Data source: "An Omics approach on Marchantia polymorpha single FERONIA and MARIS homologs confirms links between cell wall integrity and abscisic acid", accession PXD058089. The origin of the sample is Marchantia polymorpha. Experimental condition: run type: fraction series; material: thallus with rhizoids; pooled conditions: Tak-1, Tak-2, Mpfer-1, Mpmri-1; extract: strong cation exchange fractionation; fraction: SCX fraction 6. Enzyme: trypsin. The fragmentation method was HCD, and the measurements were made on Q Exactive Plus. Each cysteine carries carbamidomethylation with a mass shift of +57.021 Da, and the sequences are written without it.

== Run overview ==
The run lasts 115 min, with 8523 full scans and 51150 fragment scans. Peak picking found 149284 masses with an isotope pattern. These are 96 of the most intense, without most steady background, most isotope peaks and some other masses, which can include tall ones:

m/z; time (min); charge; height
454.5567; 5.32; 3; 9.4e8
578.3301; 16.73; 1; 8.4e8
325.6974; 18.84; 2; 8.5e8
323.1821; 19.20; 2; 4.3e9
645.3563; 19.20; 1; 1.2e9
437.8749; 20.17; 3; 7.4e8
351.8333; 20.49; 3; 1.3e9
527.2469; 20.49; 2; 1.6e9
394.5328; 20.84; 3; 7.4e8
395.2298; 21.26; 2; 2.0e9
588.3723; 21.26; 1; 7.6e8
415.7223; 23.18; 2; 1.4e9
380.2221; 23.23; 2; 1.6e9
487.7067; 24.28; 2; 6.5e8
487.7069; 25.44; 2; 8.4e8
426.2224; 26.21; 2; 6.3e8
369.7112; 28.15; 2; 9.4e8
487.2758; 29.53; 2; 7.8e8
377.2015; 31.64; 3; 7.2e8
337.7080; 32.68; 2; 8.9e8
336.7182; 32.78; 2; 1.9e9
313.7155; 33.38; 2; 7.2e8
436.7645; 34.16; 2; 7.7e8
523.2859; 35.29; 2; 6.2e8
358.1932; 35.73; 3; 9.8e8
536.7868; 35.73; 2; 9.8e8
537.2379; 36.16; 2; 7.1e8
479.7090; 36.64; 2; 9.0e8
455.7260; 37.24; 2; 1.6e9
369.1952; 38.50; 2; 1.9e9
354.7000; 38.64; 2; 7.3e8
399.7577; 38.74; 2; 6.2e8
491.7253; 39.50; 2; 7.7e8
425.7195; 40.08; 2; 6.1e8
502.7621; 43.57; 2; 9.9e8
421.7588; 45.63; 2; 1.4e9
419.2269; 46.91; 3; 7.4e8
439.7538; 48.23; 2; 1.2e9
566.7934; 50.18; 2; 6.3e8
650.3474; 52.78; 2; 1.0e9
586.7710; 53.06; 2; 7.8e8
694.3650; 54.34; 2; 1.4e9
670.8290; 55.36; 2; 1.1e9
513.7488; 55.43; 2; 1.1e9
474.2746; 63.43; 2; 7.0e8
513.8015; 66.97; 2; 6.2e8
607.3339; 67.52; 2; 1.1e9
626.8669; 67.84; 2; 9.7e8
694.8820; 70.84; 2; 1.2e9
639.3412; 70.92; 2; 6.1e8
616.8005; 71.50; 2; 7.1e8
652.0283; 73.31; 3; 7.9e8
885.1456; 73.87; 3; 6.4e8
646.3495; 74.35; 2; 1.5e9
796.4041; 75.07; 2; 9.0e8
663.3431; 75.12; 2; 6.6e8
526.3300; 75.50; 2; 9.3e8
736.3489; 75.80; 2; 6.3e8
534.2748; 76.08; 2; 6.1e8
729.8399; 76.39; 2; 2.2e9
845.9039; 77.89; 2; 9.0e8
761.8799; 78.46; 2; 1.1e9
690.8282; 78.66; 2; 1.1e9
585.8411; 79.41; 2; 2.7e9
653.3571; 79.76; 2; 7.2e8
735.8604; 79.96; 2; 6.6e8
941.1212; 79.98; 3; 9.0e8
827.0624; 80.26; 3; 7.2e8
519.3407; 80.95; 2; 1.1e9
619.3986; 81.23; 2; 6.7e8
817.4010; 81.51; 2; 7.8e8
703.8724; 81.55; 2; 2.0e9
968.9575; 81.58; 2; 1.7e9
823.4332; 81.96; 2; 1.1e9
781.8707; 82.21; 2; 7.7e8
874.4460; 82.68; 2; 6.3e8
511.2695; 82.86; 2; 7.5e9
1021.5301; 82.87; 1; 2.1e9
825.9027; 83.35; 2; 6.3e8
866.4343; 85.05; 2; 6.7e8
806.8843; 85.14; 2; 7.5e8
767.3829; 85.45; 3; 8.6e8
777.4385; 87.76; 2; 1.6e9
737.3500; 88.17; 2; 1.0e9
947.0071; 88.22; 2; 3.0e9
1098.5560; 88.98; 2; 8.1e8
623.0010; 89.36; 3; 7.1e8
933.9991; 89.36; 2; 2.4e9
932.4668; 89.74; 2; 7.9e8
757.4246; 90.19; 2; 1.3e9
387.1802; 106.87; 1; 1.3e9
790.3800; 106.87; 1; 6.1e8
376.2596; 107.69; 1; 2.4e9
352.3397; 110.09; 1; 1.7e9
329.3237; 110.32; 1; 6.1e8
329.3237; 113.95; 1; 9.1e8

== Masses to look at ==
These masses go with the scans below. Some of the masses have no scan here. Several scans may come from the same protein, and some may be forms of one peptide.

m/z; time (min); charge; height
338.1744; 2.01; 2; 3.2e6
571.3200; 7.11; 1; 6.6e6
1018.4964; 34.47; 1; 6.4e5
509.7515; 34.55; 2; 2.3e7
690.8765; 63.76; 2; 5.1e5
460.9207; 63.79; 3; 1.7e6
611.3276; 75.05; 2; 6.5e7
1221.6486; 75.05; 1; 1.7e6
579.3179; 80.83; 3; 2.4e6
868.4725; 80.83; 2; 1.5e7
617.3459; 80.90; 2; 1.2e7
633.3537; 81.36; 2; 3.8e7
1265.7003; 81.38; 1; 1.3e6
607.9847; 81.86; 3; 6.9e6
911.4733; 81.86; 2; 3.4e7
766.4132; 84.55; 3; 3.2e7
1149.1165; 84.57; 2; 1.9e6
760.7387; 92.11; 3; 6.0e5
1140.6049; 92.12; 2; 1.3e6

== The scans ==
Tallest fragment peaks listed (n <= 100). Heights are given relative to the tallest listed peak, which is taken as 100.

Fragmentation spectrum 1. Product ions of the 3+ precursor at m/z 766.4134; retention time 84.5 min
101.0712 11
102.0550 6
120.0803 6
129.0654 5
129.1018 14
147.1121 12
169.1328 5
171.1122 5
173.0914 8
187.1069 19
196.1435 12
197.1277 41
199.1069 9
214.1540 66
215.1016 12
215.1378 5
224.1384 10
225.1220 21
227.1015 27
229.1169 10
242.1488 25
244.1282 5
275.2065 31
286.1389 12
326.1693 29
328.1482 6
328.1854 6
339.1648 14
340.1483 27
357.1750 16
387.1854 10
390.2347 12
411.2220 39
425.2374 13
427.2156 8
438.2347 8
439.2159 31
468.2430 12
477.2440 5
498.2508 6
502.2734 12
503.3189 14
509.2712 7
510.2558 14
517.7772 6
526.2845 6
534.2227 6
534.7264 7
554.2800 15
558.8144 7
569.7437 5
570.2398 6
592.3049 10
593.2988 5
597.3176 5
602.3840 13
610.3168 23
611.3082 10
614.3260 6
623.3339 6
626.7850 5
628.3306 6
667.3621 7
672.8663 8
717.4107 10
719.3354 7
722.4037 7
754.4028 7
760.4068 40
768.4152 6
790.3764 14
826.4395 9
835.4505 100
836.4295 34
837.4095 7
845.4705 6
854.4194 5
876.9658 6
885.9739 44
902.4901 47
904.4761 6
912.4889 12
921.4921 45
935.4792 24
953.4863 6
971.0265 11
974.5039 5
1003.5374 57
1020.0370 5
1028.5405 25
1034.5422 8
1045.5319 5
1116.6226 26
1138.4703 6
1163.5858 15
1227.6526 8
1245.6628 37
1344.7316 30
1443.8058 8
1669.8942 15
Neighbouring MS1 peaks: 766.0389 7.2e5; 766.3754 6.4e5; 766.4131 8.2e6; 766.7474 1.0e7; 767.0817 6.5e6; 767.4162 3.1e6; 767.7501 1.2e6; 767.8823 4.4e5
Annotated peaks:
m/z 147.1121: y1+
m/z 275.2065: y2+
m/z 390.2347: y3+
m/z 503.3189: y4+
m/z 602.3840: y5+
m/z 717.4107: y6+
m/z 845.4705: y7+
m/z 902.4901: y8+
m/z 1003.5374: y9+
m/z 502.2734: y9++
m/z 1116.6226: y10+
m/z 558.8144: y10++
m/z 1245.6628: y11+
m/z 623.3339: y11++
m/z 1344.7316: y12+
m/z 672.8663: y12++
m/z 1443.8058: y13+
m/z 722.4037: y13++
m/z 1669.8942: y15+
m/z 835.4505: y15++
m/z 885.9739: y16++
m/z 921.4921: y17++
m/z 971.0265: y18++
m/z 1028.5405: y19++
m/z 242.1488: b2+
m/z 357.1750: b3+
m/z 628.3306: b6+
m/z 854.4194: b8+
m/z 953.4863: b9+
m/z 129.1018: y1-H2O+
m/z 187.1069: y3-NH3++
m/z 1227.6526: y11-H2O+
m/z 614.3260: y11-H2O++
m/z 826.4395: y15-H2O++
m/z 876.9658: y16-H2O++
m/z 912.4889: y17-H2O++
m/z 224.1384: b2-H2O+
m/z 225.1220: b2-NH3+
m/z 339.1648: b3-H2O+
m/z 340.1483: b3-NH3+
m/z 438.2347: b4-H2O+
m/z 439.2159: b4-NH3+
m/z 509.2712: b5-H2O+
m/z 510.2558: b5-NH3+
m/z 610.3168: b6-H2O+
m/z 935.4792: b9-H2O+
m/z 1034.5422: b10-H2O+
m/z 1163.5858: b11-H2O+
m/z 101.0712: a1+
m/z 214.1540: a2+
m/z 760.4068: prec-H2O+++
m/z 171.1122: VA internal
m/z 173.0914: AT internal
m/z 197.1277: LT-H2O internal
m/z 199.1069: TP internal
m/z 215.1016: DV internal
m/z 215.1378: LT internal
m/z 227.1015: PE internal
m/z 229.1169: LD internal
m/z 286.1389: DVA internal
m/z 326.1693: PEV internal
m/z 328.1482: TPE internal
m/z 328.1854: LDV internal
m/z 387.1854: DVAT internal
m/z 425.2374: PEVV internal
m/z 427.2156: TPEV internal
m/z 554.2800: PEVVE internal
m/z 667.3621: PEVVEL internal
m/z 102.0550: imm E
Matches:
1. QLDVATPEVVELTGQDVLDKK (99%)
Another precursor seems to contribute: AATNM[+15.9949]TDQFAALAAIAQNSGSAR, charge 3, m/z 766.04; its peaks: b3+ 244.1282, y7+ 719.3354, y8+ 790.3764, y10+ 974.5039, y11+ 1045.5319

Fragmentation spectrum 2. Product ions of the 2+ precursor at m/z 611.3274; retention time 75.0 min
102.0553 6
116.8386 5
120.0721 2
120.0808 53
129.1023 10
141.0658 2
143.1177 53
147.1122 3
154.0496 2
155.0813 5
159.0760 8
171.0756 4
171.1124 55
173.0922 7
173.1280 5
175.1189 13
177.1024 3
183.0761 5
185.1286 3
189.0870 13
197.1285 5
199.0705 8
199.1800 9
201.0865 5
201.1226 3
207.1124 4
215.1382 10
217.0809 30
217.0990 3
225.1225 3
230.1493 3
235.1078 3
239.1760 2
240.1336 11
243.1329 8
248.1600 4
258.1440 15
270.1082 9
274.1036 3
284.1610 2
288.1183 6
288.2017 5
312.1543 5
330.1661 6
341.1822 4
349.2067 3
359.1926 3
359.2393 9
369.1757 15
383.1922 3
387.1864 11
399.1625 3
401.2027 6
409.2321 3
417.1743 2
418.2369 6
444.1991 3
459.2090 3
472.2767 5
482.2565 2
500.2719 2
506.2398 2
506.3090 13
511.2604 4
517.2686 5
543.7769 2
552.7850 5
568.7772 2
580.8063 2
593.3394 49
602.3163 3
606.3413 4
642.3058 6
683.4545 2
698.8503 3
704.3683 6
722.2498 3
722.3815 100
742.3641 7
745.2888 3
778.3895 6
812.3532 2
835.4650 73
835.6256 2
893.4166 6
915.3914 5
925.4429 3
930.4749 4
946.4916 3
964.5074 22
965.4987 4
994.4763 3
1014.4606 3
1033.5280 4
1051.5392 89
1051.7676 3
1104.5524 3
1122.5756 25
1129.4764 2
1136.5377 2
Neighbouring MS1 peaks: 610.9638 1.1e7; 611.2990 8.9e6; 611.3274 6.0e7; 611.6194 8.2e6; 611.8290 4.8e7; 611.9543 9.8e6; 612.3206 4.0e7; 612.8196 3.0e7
Annotated peaks:
m/z 175.1189: y1+
m/z 288.2017: y2+
m/z 359.2393: y3+
m/z 506.3090: y4+
m/z 593.3394: y5+
m/z 722.3815: y6+
m/z 835.4650: y7+
m/z 418.2369: y7++
m/z 964.5074: y8+
m/z 1051.5392: y9+
m/z 1122.5756: y10+
m/z 171.1124: b2+
m/z 258.1440: b3+
m/z 387.1864: b4+
m/z 500.2719: b5+
m/z 704.3683: y6-H2O+
m/z 409.2321: y7-H2O++
m/z 946.4916: y8-H2O+
m/z 1033.5280: y9-H2O+
m/z 517.2686: y9-H2O++
m/z 552.7850: y10-H2O++
m/z 240.1336: b3-H2O+
m/z 369.1757: b4-H2O+
m/z 482.2565: b5-H2O+
m/z 143.1177: a2+
m/z 230.1493: a3+
m/z 359.1926: a4+
m/z 472.2767: a5+
m/z 602.3163: prec-H2O++
m/z 141.0658: AS-H2O internal
m/z 159.0760: AS internal
m/z 185.1286: AL internal
m/z 189.0870: SE-CO internal
m/z 199.0705: SE-H2O internal
m/z 207.1124: SF-CO internal
m/z 217.0809: SE internal
m/z 235.1078: SF internal
m/z 270.1082: ASE-H2O internal
m/z 288.1183: ASE internal
m/z 312.1543: SEI-H2O internal
m/z 330.1661: SEI internal
m/z 401.2027: ASEI internal
m/z 459.2090: SEIE internal
m/z 102.0553: imm E
m/z 120.0808: imm F
Matches:
1. VASEIESFALR (99%)
Another precursor seems to contribute: EIGFVSADVGLDADHCK, charge 3, m/z 611.62; its peaks: y1+ 147.1122, b2+ 243.1329, y3+ 444.1991, y6+ 745.2888, y8+ 915.3914, y9+ 1014.4606

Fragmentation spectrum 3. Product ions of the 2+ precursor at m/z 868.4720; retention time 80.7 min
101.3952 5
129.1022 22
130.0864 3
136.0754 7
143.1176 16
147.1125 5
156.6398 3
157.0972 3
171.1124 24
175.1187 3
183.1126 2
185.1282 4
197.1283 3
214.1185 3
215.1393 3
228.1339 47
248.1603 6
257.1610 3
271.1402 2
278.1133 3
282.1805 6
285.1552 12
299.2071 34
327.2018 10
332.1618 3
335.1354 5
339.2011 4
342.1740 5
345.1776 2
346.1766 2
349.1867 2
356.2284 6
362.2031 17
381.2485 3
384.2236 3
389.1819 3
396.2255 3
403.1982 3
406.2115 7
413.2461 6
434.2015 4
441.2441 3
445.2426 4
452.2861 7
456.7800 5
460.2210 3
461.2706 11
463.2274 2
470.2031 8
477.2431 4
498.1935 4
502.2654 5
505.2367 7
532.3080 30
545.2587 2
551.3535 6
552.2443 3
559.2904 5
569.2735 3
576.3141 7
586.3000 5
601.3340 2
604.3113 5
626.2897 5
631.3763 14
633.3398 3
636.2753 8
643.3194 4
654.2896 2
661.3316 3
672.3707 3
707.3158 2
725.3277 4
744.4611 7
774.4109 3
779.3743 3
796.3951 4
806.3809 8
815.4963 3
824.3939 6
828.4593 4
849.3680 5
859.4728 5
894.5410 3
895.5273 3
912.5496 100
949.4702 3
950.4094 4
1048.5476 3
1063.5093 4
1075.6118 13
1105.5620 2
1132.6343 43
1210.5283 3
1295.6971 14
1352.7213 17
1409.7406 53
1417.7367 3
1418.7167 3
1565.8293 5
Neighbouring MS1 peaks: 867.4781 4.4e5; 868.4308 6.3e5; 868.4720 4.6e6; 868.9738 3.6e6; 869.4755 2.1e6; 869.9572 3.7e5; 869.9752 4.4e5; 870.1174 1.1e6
Annotated peaks:
m/z 147.1125: y1+
m/z 248.1603: y2+
m/z 362.2031: y3+
m/z 461.2706: y4+
m/z 532.3080: y5+
m/z 631.3763: y6+
m/z 744.4611: y7+
m/z 815.4963: y8+
m/z 912.5496: y9+
m/z 456.7800: y9++
m/z 1075.6118: y10+
m/z 1132.6343: y11+
m/z 1295.6971: y12+
m/z 1352.7213: y13+
m/z 1409.7406: y14+
m/z 1565.8293: y16+
m/z 171.1124: b2+
m/z 228.1339: b3+
m/z 327.2018: b4+
m/z 384.2236: b5+
m/z 441.2441: b6+
m/z 604.3113: b7+
m/z 661.3316: b8+
m/z 824.3939: b9+
m/z 1105.5620: b12+
m/z 129.1022: y1-H2O+
m/z 130.0864: y1-NH3+
m/z 345.1776: y3-NH3+
m/z 894.5410: y9-H2O+
m/z 895.5273: y9-NH3+
m/z 774.4109: y16-H2O++
m/z 586.3000: b7-H2O+
m/z 643.3194: b8-H2O+
m/z 806.3809: b9-H2O+
m/z 143.1176: a2+
m/z 299.2071: a4+
m/z 356.2284: a5+
m/z 576.3141: a7+
m/z 796.3951: a9+
m/z 859.4728: prec-H2O++
m/z 157.0972: VG internal
m/z 185.1282: AL internal
m/z 214.1185: VN internal
m/z 271.1402: GVGG internal
m/z 278.1133: GGY internal
m/z 282.1805: PAL internal
m/z 285.1552: AVN internal
m/z 332.1618: YPA internal
m/z 335.1354: GGYG internal
m/z 381.2485: PALV internal
m/z 389.1819: GYPA internal
m/z 445.2426: YPAL internal
m/z 452.2861: PALVA internal
m/z 551.3535: PALVAV internal
m/z 136.0754: imm Y
Matches:
1. AVGVGGYGYPALVAVNTK (99%)

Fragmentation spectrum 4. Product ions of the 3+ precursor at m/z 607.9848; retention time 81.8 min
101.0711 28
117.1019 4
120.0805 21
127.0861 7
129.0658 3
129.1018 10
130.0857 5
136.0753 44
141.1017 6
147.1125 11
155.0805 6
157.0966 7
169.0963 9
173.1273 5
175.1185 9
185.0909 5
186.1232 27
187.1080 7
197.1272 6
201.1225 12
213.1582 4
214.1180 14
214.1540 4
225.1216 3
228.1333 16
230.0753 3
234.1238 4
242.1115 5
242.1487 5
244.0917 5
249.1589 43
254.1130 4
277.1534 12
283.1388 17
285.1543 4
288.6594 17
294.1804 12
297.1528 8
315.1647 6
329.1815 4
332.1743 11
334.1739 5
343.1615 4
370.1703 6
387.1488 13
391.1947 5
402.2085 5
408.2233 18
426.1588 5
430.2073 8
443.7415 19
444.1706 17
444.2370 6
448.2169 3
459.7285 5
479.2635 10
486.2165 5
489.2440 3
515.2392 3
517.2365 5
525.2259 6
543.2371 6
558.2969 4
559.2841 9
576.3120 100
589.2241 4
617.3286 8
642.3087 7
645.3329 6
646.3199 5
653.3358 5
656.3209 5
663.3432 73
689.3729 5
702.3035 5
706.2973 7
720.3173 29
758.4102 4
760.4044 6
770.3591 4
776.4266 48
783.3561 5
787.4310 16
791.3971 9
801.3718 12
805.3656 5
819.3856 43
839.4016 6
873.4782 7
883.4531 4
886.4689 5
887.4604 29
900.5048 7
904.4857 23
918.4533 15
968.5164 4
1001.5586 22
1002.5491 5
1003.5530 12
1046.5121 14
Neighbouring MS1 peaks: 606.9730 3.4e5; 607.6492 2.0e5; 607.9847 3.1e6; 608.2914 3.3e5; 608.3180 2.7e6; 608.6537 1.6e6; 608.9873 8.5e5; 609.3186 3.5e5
Annotated peaks:
m/z 147.1125: y1+
m/z 294.1804: y2+
m/z 408.2233: y3+
m/z 479.2635: y4+
m/z 576.3120: y5+
m/z 288.6594: y5++
m/z 663.3432: y6+
m/z 332.1743: y6++
m/z 776.4266: y7+
m/z 904.4857: y8+
m/z 1003.5530: y9+
m/z 277.1534: b2+
m/z 334.1739: b3+
m/z 720.3173: b7+
m/z 819.3856: b8+
m/z 918.4533: b9+
m/z 1046.5121: b10+
m/z 129.1018: y1-H2O+
m/z 130.0857: y1-NH3+
m/z 391.1947: y3-NH3+
m/z 559.2841: y5-NH3+
m/z 645.3329: y6-H2O+
m/z 646.3199: y6-NH3+
m/z 758.4102: y7-H2O+
m/z 886.4689: y8-H2O+
m/z 887.4604: y8-NH3+
m/z 443.7415: y8-H2O++
m/z 444.2370: y8-NH3++
m/z 702.3035: b7-H2O+
m/z 801.3718: b8-H2O+
m/z 249.1589: a2+
m/z 127.0861: GP-CO internal
m/z 141.1017: PA-CO internal
m/z 155.0805: GP internal
m/z 157.0966: PS-CO internal
m/z 169.0963: PA internal
m/z 173.1273: LS-CO internal
m/z 185.0909: PS internal
m/z 201.1225: LS internal
m/z 214.1540: QL-CO internal
m/z 228.1333: VQ internal
m/z 242.1115: GPS internal
m/z 242.1487: QL internal
m/z 283.1388: PAN internal
m/z 329.1815: QLS internal
m/z 370.1703: SPAN internal
m/z 387.1488: PSSD internal
m/z 430.2073: PANF internal
m/z 486.2165: PSSDV internal
m/z 101.0711: imm Q
m/z 120.0805: imm F
m/z 136.0753: imm Y
Matches:
1. LYGPSSDVVQLSPANFK (99%)

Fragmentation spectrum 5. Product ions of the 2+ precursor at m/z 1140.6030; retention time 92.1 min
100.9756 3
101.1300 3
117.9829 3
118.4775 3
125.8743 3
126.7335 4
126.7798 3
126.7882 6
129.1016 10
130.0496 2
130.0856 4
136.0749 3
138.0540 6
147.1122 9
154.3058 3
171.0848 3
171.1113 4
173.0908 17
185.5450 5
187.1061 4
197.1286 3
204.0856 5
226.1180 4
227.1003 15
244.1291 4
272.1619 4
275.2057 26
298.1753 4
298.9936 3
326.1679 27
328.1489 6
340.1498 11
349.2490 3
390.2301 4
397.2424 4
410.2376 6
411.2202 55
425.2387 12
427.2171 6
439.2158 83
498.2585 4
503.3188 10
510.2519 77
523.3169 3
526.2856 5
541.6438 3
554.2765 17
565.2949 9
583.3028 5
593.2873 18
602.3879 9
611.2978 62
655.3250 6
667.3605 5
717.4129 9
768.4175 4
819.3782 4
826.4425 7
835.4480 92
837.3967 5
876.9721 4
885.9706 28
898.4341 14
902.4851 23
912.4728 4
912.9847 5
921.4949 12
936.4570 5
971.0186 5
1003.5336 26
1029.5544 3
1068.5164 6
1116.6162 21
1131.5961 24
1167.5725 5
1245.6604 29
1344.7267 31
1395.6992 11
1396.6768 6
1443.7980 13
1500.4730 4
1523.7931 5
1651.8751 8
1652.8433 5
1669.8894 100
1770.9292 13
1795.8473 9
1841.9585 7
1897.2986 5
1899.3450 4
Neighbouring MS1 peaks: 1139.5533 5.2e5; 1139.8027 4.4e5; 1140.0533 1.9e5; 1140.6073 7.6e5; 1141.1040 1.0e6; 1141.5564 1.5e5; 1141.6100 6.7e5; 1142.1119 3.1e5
Against scan 1, this peptide measures about 17.03 Da lighter. Shared peaks include scan 1's y11+, y12+, y13+, y15+, y15++, y16++, y17++ and y18++. Shifted by that mass: scan 1's b3+ to 340.1498, b6+ to 611.2978, b8+ to 837.3967, b9+ to 936.4570.
Annotated peaks:
m/z 147.1122: y1+
m/z 275.2057: y2+
m/z 390.2301: y3+
m/z 503.3188: y4+
m/z 602.3879: y5+
m/z 717.4129: y6+
m/z 902.4851: y8+
m/z 1003.5336: y9+
m/z 1116.6162: y10+
m/z 1245.6604: y11+
m/z 1344.7267: y12+
m/z 1443.7980: y13+
m/z 1669.8894: y15+
m/z 835.4480: y15++
m/z 1770.9292: y16+
m/z 885.9706: y16++
m/z 1841.9585: y17+
m/z 921.4949: y17++
m/z 971.0186: y18++
m/z 340.1498: b3+
m/z 439.2158: b4+
m/z 510.2519: b5+
m/z 611.2978: b6+
m/z 837.3967: b8+
m/z 936.4570: b9+
m/z 129.1016: y1-H2O+
m/z 130.0856: y1-NH3+
m/z 1651.8751: y15-H2O+
m/z 1652.8433: y15-NH3+
m/z 826.4425: y15-H2O++
m/z 876.9721: y16-H2O++
m/z 912.4728: y17-H2O++
m/z 912.9847: y17-NH3++
m/z 593.2873: b6-H2O+
m/z 819.3782: b8-H2O+
m/z 197.1286: a2+
m/z 411.2202: a4+
m/z 583.3028: a6+
m/z 1131.5961: prec-H2O++
m/z 171.1113: VA internal
m/z 173.0908: AT internal
m/z 227.1003: PE internal
m/z 244.1291: DK internal
m/z 326.1679: PEV internal
m/z 328.1489: TPE internal
m/z 425.2387: PEVV internal
m/z 427.2171: TPEV internal
m/z 554.2765: PEVVE internal
m/z 667.3605: PEVVEL internal
Matches:
1. [-17.0265]-QLDVATPEVVELTGQDVLDKK (99%)

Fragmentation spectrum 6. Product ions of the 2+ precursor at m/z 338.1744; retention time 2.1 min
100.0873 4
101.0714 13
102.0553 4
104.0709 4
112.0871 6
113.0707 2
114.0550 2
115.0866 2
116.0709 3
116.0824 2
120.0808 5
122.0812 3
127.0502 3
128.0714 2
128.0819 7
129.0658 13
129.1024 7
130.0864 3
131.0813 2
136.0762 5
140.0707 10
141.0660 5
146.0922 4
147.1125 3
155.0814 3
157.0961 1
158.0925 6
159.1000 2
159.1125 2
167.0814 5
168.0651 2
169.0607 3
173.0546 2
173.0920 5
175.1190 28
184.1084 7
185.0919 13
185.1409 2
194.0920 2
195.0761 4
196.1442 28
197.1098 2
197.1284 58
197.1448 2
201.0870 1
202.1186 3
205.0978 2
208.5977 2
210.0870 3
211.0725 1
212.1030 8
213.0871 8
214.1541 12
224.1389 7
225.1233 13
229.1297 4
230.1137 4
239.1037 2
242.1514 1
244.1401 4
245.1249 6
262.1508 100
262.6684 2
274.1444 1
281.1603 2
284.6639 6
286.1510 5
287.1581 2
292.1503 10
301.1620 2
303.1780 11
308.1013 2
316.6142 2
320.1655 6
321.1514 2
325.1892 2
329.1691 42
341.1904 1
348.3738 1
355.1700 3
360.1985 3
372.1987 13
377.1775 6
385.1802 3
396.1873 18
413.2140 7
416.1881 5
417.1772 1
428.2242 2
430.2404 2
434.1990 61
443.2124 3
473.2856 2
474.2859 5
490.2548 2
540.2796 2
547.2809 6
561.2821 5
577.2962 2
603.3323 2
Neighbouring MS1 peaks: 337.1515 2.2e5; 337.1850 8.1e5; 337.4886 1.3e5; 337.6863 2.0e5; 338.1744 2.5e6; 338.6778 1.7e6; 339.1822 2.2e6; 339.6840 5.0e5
Annotated peaks:
m/z 175.1190: y1+
m/z 262.1508: y2+
m/z 377.1775: y3+
m/z 434.1990: y4+
m/z 547.2809: y5+
m/z 274.1444: y5++
m/z 129.0658: b2+
m/z 242.1514: b3+
m/z 158.0925: y1-NH3+
m/z 244.1401: y2-H2O+
m/z 245.1249: y2-NH3+
m/z 416.1881: y4-H2O+
m/z 417.1772: y4-NH3+
m/z 208.5977: y4-H2O++
m/z 224.1389: b3-H2O+
m/z 281.1603: b4-H2O+
m/z 396.1873: b5-H2O+
m/z 101.0714: a2+
m/z 214.1541: a3+
m/z 329.1691: prec-H2O++
m/z 173.0546: GD internal
m/z 112.0871: imm R-NH3
Matches:
1. GAIGDSR (50%)
2. GALGDSR (50%)
The sequence fits with Ile and with Leu.

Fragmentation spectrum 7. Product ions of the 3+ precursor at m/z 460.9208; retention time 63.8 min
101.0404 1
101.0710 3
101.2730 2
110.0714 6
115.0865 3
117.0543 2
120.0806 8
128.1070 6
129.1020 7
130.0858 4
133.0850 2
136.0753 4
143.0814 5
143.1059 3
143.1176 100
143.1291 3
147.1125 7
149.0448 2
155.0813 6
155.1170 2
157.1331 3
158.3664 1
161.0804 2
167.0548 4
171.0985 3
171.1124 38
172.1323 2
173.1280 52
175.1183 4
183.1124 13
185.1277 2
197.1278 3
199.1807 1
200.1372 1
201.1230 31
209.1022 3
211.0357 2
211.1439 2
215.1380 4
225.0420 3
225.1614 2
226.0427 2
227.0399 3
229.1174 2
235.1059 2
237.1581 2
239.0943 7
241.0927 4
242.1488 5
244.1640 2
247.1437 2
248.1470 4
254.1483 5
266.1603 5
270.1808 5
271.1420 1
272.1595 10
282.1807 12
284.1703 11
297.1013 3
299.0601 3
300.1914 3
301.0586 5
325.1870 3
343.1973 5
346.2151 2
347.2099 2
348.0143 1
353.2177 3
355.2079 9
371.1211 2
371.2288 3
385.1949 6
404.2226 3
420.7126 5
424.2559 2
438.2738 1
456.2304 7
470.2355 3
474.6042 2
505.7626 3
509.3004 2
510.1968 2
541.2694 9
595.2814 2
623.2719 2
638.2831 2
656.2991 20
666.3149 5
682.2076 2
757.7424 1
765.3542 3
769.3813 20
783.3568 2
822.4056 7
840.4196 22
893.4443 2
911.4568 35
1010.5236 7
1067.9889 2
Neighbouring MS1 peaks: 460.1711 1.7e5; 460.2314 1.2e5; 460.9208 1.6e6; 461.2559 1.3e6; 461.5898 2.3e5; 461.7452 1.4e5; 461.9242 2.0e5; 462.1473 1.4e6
Annotated peaks:
m/z 147.1125: y1+
m/z 284.1703: y2+
m/z 355.2079: y3+
m/z 470.2355: y4+
m/z 541.2694: y5+
m/z 271.1420: y5++
m/z 656.2991: y6+
m/z 769.3813: y7+
m/z 385.1949: y7++
m/z 840.4196: y8+
m/z 420.7126: y8++
m/z 911.4568: y9+
m/z 456.2304: y9++
m/z 1010.5236: y10+
m/z 505.7626: y10++
m/z 171.1124: b2+
m/z 270.1808: b3+
m/z 371.2288: b4+
m/z 129.1020: y1-H2O+
m/z 130.0858: y1-NH3+
m/z 266.1603: y2-H2O+
m/z 638.2831: y6-H2O+
m/z 822.4056: y8-H2O+
m/z 893.4443: y9-H2O+
m/z 353.2177: b4-H2O+
m/z 143.1176: a2+
m/z 115.0865: AA-CO internal
m/z 143.0814: AA internal
m/z 157.1331: AL-CO internal
m/z 173.1280: VT-CO internal
m/z 183.1124: VT-H2O internal
m/z 185.1277: AL internal
m/z 201.1230: VT internal
m/z 209.1022: AH internal
m/z 229.1174: LD internal
m/z 242.1488: VAA internal
m/z 254.1483: TVA-H2O internal
m/z 272.1595: TVA internal
m/z 282.1807: VTV-H2O internal
m/z 300.1914: VTV internal
m/z 343.1973: TVAA internal
m/z 110.0714: imm H
Matches:
1. GIVTVAALDADAHK (99%)

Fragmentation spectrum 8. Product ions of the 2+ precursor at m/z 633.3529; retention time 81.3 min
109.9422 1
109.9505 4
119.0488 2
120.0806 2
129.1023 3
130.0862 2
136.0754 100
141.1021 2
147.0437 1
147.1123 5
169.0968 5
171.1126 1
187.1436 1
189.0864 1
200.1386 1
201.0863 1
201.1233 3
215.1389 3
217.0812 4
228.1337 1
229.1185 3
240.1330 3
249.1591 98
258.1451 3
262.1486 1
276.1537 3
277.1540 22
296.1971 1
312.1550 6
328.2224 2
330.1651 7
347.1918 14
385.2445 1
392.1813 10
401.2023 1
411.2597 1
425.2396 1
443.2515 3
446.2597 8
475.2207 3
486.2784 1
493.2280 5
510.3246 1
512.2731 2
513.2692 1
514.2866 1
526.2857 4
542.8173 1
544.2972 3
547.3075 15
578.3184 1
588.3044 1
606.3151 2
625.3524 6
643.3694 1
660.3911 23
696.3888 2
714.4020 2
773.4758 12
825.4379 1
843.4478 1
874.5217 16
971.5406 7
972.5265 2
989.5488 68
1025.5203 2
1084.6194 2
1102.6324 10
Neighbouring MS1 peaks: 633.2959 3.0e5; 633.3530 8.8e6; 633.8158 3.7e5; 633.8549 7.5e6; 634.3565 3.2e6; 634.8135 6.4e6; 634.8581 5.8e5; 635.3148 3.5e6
Annotated peaks:
m/z 147.1123: y1+
m/z 276.1537: y2+
m/z 347.1918: y3+
m/z 446.2597: y4+
m/z 547.3075: y5+
m/z 660.3911: y6+
m/z 773.4758: y7+
m/z 874.5217: y8+
m/z 989.5488: y9+
m/z 1102.6324: y10+
m/z 277.1540: b2+
m/z 392.1813: b3+
m/z 493.2280: b4+
m/z 606.3151: b5+
m/z 129.1023: y1-H2O+
m/z 130.0862: y1-NH3+
m/z 258.1451: y2-H2O+
m/z 330.1651: y3-NH3+
m/z 643.3694: y6-NH3+
m/z 971.5406: y9-H2O+
m/z 1084.6194: y10-H2O+
m/z 542.8173: y10-H2O++
m/z 475.2207: b4-H2O+
m/z 588.3044: b5-H2O+
m/z 249.1591: a2+
m/z 578.3184: a5+
m/z 171.1126: VA internal
m/z 187.1436: TL-CO internal
m/z 189.0864: DT-CO internal
m/z 201.0863: AE internal
m/z 201.1233: TV internal
m/z 215.1389: TL internal
m/z 217.0812: DT internal
m/z 229.1185: LD internal
m/z 328.2224: TLL internal
m/z 385.2445: LTVA internal
m/z 401.2023: TVAE internal
m/z 443.2515: LDTL internal
m/z 136.0754: imm Y
Matches:
1. YLDTLLTVAEK (99%)

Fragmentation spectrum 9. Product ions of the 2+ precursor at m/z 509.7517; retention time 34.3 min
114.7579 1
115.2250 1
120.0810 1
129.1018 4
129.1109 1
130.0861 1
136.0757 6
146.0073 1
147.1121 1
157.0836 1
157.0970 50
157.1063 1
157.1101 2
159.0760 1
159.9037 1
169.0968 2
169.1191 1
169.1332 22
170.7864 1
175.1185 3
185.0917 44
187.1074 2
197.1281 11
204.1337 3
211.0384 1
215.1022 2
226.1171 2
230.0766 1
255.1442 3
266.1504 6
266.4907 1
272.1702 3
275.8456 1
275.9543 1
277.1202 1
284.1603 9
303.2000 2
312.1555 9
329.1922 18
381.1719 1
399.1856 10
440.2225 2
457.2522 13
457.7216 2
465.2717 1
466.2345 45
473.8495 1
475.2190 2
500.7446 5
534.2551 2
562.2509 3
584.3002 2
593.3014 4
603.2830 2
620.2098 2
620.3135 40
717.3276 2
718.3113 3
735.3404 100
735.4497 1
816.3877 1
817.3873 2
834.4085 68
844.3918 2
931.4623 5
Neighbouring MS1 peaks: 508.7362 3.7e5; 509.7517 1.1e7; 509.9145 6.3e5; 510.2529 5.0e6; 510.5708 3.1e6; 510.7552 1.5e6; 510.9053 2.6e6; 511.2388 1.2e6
Annotated peaks:
m/z 175.1185: y1+
m/z 272.1702: y2+
m/z 329.1922: y3+
m/z 457.2522: y4+
m/z 620.3135: y5+
m/z 735.3404: y6+
m/z 834.4085: y7+
m/z 931.4623: y8+
m/z 466.2345: y8++
m/z 185.0917: b2+
m/z 284.1603: b3+
m/z 399.1856: b4+
m/z 562.2509: b5+
m/z 157.1063: y1-H2O+
m/z 255.1442: y2-NH3+
m/z 440.2225: y4-NH3+
m/z 603.2830: y5-NH3+
m/z 717.3276: y6-H2O+
m/z 718.3113: y6-NH3+
m/z 817.3873: y7-NH3+
m/z 457.7216: y8-NH3++
m/z 266.1504: b3-H2O+
m/z 381.1719: b4-H2O+
m/z 157.0970: a2+
m/z 534.2551: a5+
m/z 500.7446: prec-H2O++
m/z 169.1332: PV-CO internal
m/z 187.1074: VD-CO internal
m/z 197.1281: PV internal
m/z 215.1022: VD internal
m/z 312.1555: PVD internal
m/z 475.2190: PVDY internal
m/z 136.0757: imm Y
Matches:
1. SPVDYQGPR (99%)

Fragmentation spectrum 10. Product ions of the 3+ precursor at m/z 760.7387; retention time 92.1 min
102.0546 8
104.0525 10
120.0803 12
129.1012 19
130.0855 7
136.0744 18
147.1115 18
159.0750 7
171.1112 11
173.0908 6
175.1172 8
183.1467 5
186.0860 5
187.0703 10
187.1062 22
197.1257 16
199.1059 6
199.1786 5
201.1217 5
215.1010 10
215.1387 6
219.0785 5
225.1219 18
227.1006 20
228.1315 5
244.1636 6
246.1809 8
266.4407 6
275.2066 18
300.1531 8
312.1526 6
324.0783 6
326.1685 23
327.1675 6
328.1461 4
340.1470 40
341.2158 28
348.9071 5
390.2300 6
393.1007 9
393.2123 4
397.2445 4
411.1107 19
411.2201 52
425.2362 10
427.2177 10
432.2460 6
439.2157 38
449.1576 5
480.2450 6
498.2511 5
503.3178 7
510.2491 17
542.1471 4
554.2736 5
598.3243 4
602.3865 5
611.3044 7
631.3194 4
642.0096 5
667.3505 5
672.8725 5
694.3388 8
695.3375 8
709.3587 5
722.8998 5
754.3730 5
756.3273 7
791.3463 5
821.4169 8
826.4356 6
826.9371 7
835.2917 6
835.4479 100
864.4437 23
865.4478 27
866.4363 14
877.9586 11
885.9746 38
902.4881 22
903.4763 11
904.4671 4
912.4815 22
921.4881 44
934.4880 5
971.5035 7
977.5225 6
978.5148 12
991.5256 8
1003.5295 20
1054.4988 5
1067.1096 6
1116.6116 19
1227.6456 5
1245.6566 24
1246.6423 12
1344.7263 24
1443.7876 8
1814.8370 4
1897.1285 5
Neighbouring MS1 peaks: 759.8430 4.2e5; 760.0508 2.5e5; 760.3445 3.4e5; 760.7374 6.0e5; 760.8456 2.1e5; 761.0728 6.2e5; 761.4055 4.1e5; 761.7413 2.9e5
Same neutral mass as scan 5, at another charge and at about the same time. Shared peaks include scan 5's y9+, y10+, y11+, y12+, y13+, y15++, y16++ and y17++.
Annotated peaks:
m/z 147.1115: y1+
m/z 275.2066: y2+
m/z 390.2300: y3+
m/z 503.3178: y4+
m/z 602.3865: y5+
m/z 902.4881: y8+
m/z 1003.5295: y9+
m/z 1116.6116: y10+
m/z 1245.6566: y11+
m/z 1344.7263: y12+
m/z 672.8725: y12++
m/z 1443.7876: y13+
m/z 835.4479: y15++
m/z 885.9746: y16++
m/z 921.4881: y17++
m/z 225.1219: b2+
m/z 340.1470: b3+
m/z 439.2157: b4+
m/z 510.2491: b5+
m/z 611.3044: b6+
m/z 129.1012: y1-H2O+
m/z 130.0855: y1-NH3+
m/z 187.1062: y3-NH3++
m/z 1227.6456: y11-H2O+
m/z 826.4356: y15-H2O++
m/z 826.9371: y15-NH3++
m/z 912.4815: y17-H2O++
m/z 197.1257: a2+
m/z 312.1526: a3+
m/z 411.2201: a4+
m/z 159.0750: TG internal
m/z 171.1112: VA internal
m/z 173.0908: AT internal
m/z 186.0860: GQ internal
m/z 199.1059: TP internal
m/z 215.1010: DV internal
m/z 215.1387: LT internal
m/z 227.1006: PE internal
m/z 326.1685: PEV internal
m/z 328.1461: TPE internal
m/z 425.2362: PEVV internal
m/z 427.2177: TPEV internal
m/z 554.2736: PEVVE internal
m/z 102.0546: imm E
Matches:
1. [-17.0265]-QLDVATPEVVELTGQDVLDKK (99%)

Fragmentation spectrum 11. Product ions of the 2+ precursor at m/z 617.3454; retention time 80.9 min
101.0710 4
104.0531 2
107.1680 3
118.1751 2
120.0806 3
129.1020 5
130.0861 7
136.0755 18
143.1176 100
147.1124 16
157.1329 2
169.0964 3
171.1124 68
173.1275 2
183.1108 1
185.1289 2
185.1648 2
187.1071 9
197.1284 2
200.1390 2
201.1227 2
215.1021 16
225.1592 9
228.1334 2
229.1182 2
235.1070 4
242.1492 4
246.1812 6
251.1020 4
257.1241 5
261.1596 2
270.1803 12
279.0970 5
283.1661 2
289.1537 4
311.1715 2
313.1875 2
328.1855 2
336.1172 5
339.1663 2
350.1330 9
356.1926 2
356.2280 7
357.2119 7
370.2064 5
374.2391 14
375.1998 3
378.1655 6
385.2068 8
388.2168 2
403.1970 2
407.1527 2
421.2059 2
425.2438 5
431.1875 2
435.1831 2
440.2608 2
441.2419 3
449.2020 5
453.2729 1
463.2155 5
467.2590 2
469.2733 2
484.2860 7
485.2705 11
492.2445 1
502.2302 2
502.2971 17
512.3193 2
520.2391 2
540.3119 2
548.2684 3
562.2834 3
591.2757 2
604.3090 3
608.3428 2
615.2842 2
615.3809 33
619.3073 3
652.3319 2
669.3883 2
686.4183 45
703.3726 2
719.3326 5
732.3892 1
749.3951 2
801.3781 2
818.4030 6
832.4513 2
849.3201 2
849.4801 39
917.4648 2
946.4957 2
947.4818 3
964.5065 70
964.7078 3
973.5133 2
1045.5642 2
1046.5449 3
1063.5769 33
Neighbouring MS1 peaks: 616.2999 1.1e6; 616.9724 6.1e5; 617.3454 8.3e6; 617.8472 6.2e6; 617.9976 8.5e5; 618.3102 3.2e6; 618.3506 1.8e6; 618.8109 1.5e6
Annotated peaks:
m/z 147.1124: y1+
m/z 246.1812: y2+
m/z 374.2391: y3+
m/z 502.2971: y4+
m/z 615.3809: y5+
m/z 686.4183: y6+
m/z 849.4801: y7+
m/z 425.2438: y7++
m/z 964.5065: y8+
m/z 1063.5769: y9+
m/z 171.1124: b2+
m/z 270.1803: b3+
m/z 385.2068: b4+
m/z 548.2684: b5+
m/z 619.3073: b6+
m/z 732.3892: b7+
m/z 129.1020: y1-H2O+
m/z 130.0861: y1-NH3+
m/z 356.2280: y3-H2O+
m/z 357.2119: y3-NH3+
m/z 484.2860: y4-H2O+
m/z 485.2705: y4-NH3+
m/z 669.3883: y6-NH3+
m/z 832.4513: y7-NH3+
m/z 946.4957: y8-H2O+
m/z 947.4818: y8-NH3+
m/z 1045.5642: y9-H2O+
m/z 1046.5449: y9-NH3+
m/z 143.1176: a2+
m/z 608.3428: prec-H2O++
m/z 157.1329: AL-CO internal
m/z 185.1289: AL internal
m/z 187.1071: VD-CO internal
m/z 200.1390: QV-CO internal
m/z 215.1021: VD internal
m/z 228.1334: QV internal
m/z 235.1070: YA internal
m/z 242.1492: LQ internal
m/z 251.1020: DY-CO internal
m/z 257.1241: QQ internal
m/z 279.0970: DY internal
m/z 313.1875: ALQ internal
m/z 328.1855: IVD internal
m/z 350.1330: DYA internal
m/z 356.1926: QQV internal
m/z 370.2064: LQQ internal
m/z 378.1655: VDY internal
m/z 441.2419: ALQQ internal
m/z 449.2020: VDYA internal
m/z 463.2155: DYAL internal
m/z 469.2733: LQQV internal
m/z 101.0710: imm Q
m/z 136.0755: imm Y
Matches:
1. GIVDYALQQVK (99%)

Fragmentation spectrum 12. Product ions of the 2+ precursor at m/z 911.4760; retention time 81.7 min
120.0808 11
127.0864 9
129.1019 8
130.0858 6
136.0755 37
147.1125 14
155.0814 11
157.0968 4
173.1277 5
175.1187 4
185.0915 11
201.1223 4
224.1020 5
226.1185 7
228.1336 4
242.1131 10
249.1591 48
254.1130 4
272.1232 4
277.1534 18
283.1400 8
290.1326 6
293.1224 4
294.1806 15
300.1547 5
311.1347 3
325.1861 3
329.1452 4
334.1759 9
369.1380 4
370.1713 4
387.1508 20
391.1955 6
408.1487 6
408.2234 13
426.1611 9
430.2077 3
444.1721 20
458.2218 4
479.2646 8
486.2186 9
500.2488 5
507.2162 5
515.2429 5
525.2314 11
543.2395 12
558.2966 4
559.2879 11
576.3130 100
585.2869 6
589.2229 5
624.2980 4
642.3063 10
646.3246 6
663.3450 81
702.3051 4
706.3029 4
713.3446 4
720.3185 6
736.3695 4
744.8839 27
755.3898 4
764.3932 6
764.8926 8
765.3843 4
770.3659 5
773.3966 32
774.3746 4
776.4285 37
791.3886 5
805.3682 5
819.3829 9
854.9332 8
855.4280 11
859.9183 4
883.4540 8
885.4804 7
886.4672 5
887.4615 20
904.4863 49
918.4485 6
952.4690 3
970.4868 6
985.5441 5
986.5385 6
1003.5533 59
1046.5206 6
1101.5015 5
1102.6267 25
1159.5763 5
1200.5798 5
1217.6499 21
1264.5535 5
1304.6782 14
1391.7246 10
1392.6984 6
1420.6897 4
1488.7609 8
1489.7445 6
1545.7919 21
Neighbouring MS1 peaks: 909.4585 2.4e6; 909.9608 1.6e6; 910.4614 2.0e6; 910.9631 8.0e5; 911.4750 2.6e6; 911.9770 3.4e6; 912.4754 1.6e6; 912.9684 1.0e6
Same neutral mass as scan 4, at another charge and at about the same time. Recurring here: that scan's y2+, y3+, y4+, y5+, y6+, y7+, y8+ and y9+.
Annotated peaks:
m/z 147.1125: y1+
m/z 294.1806: y2+
m/z 408.2234: y3+
m/z 479.2646: y4+
m/z 576.3130: y5+
m/z 663.3450: y6+
m/z 776.4285: y7+
m/z 904.4863: y8+
m/z 1003.5533: y9+
m/z 1102.6267: y10+
m/z 1217.6499: y11+
m/z 1304.6782: y12+
m/z 1391.7246: y13+
m/z 1488.7609: y14+
m/z 744.8839: y14++
m/z 1545.7919: y15+
m/z 773.3966: y15++
m/z 854.9332: y16++
m/z 277.1534: b2+
m/z 334.1759: b3+
m/z 720.3185: b7+
m/z 819.3829: b8+
m/z 918.4485: b9+
m/z 1046.5206: b10+
m/z 129.1019: y1-H2O+
m/z 130.0858: y1-NH3+
m/z 391.1955: y3-NH3+
m/z 559.2879: y5-NH3+
m/z 646.3246: y6-NH3+
m/z 886.4672: y8-H2O+
m/z 887.4615: y8-NH3+
m/z 985.5441: y9-H2O+
m/z 986.5385: y9-NH3+
m/z 736.3695: y14-NH3++
m/z 764.3932: y15-H2O++
m/z 764.8926: y15-NH3++
m/z 500.2488: b5-H2O+
m/z 702.3051: b7-H2O+
m/z 249.1591: a2+
m/z 791.3886: a8+
m/z 127.0864: GP-CO internal
m/z 155.0814: GP internal
m/z 157.0968: PS-CO internal
m/z 173.1277: LS-CO internal
m/z 185.0915: PS internal
m/z 201.1223: LS internal
m/z 224.1020: GPS-H2O internal
m/z 228.1336: VQ internal
m/z 242.1131: GPS internal
m/z 254.1130: PSS-H2O internal
m/z 272.1232: PSS internal
m/z 283.1400: PAN internal
m/z 329.1452: GPSS internal
m/z 370.1713: SPAN internal
m/z 387.1508: PSSD internal
m/z 430.2077: PANF internal
m/z 486.2186: PSSDV internal
m/z 585.2869: PSSDVV internal
m/z 120.0808: imm F
m/z 136.0755: imm Y
m/z 855.4280: y16++ iso1
Matches:
1. LYGPSSDVVQLSPANFK (99%)

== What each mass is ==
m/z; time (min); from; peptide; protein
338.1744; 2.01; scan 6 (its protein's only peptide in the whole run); GAIGDSR (I or L uncertain); Peptidase A1 domain-containing protein (A0A176VRN8) (rests on one peptide)
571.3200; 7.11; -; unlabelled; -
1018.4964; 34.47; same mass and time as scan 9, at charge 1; SPVDYQGPR; protein disulfide-isomerase (A0A176WGK3)
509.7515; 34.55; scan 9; SPVDYQGPR; protein disulfide-isomerase (A0A176WGK3)
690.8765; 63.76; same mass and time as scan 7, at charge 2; GIVTVAALDADAHK; protein disulfide-isomerase (A0A176WGK3)
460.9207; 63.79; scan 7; GIVTVAALDADAHK; protein disulfide-isomerase (A0A176WGK3)
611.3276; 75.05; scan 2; VASEIESFALR; protein disulfide-isomerase (A0A176WGK3)
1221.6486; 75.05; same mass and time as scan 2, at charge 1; VASEIESFALR; protein disulfide-isomerase (A0A176WGK3)
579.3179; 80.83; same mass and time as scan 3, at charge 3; AVGVGGYGYPALVAVNTK; protein disulfide-isomerase (A0A176WGK3)
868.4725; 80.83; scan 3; AVGVGGYGYPALVAVNTK; protein disulfide-isomerase (A0A176WGK3)
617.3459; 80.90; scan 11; GIVDYALQQVK; protein disulfide-isomerase (A0A176WGK3)
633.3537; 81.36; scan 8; YLDTLLTVAEK; protein disulfide-isomerase (A0A176WGK3)
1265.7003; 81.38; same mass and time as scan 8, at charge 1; YLDTLLTVAEK; protein disulfide-isomerase (A0A176WGK3)
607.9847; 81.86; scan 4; LYGPSSDVVQLSPANFK; protein disulfide-isomerase (A0A176WGK3)
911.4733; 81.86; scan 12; LYGPSSDVVQLSPANFK; protein disulfide-isomerase (A0A176WGK3)
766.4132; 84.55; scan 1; QLDVATPEVVELTGQDVLDKK; protein disulfide-isomerase (A0A176WGK3)
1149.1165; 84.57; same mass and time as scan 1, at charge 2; QLDVATPEVVELTGQDVLDKK; protein disulfide-isomerase (A0A176WGK3)
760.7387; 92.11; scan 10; [-17.0265]-QLDVATPEVVELTGQDVLDKK; protein disulfide-isomerase (A0A176WGK3)
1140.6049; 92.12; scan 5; [-17.0265]-QLDVATPEVVELTGQDVLDKK; protein disulfide-isomerase (A0A176WGK3)

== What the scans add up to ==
- Scans 1, 2, 3, 4, 5, 7, 8, 9, 10, 11 and 12: 8 peptides of protein disulfide-isomerase (AXG93_1793s1430, A0A176WGK3). These scans cover residues 26-42, 80-93, 115-123, 127-137, 252-283, 309-319 and 341-358 of its 431 residues.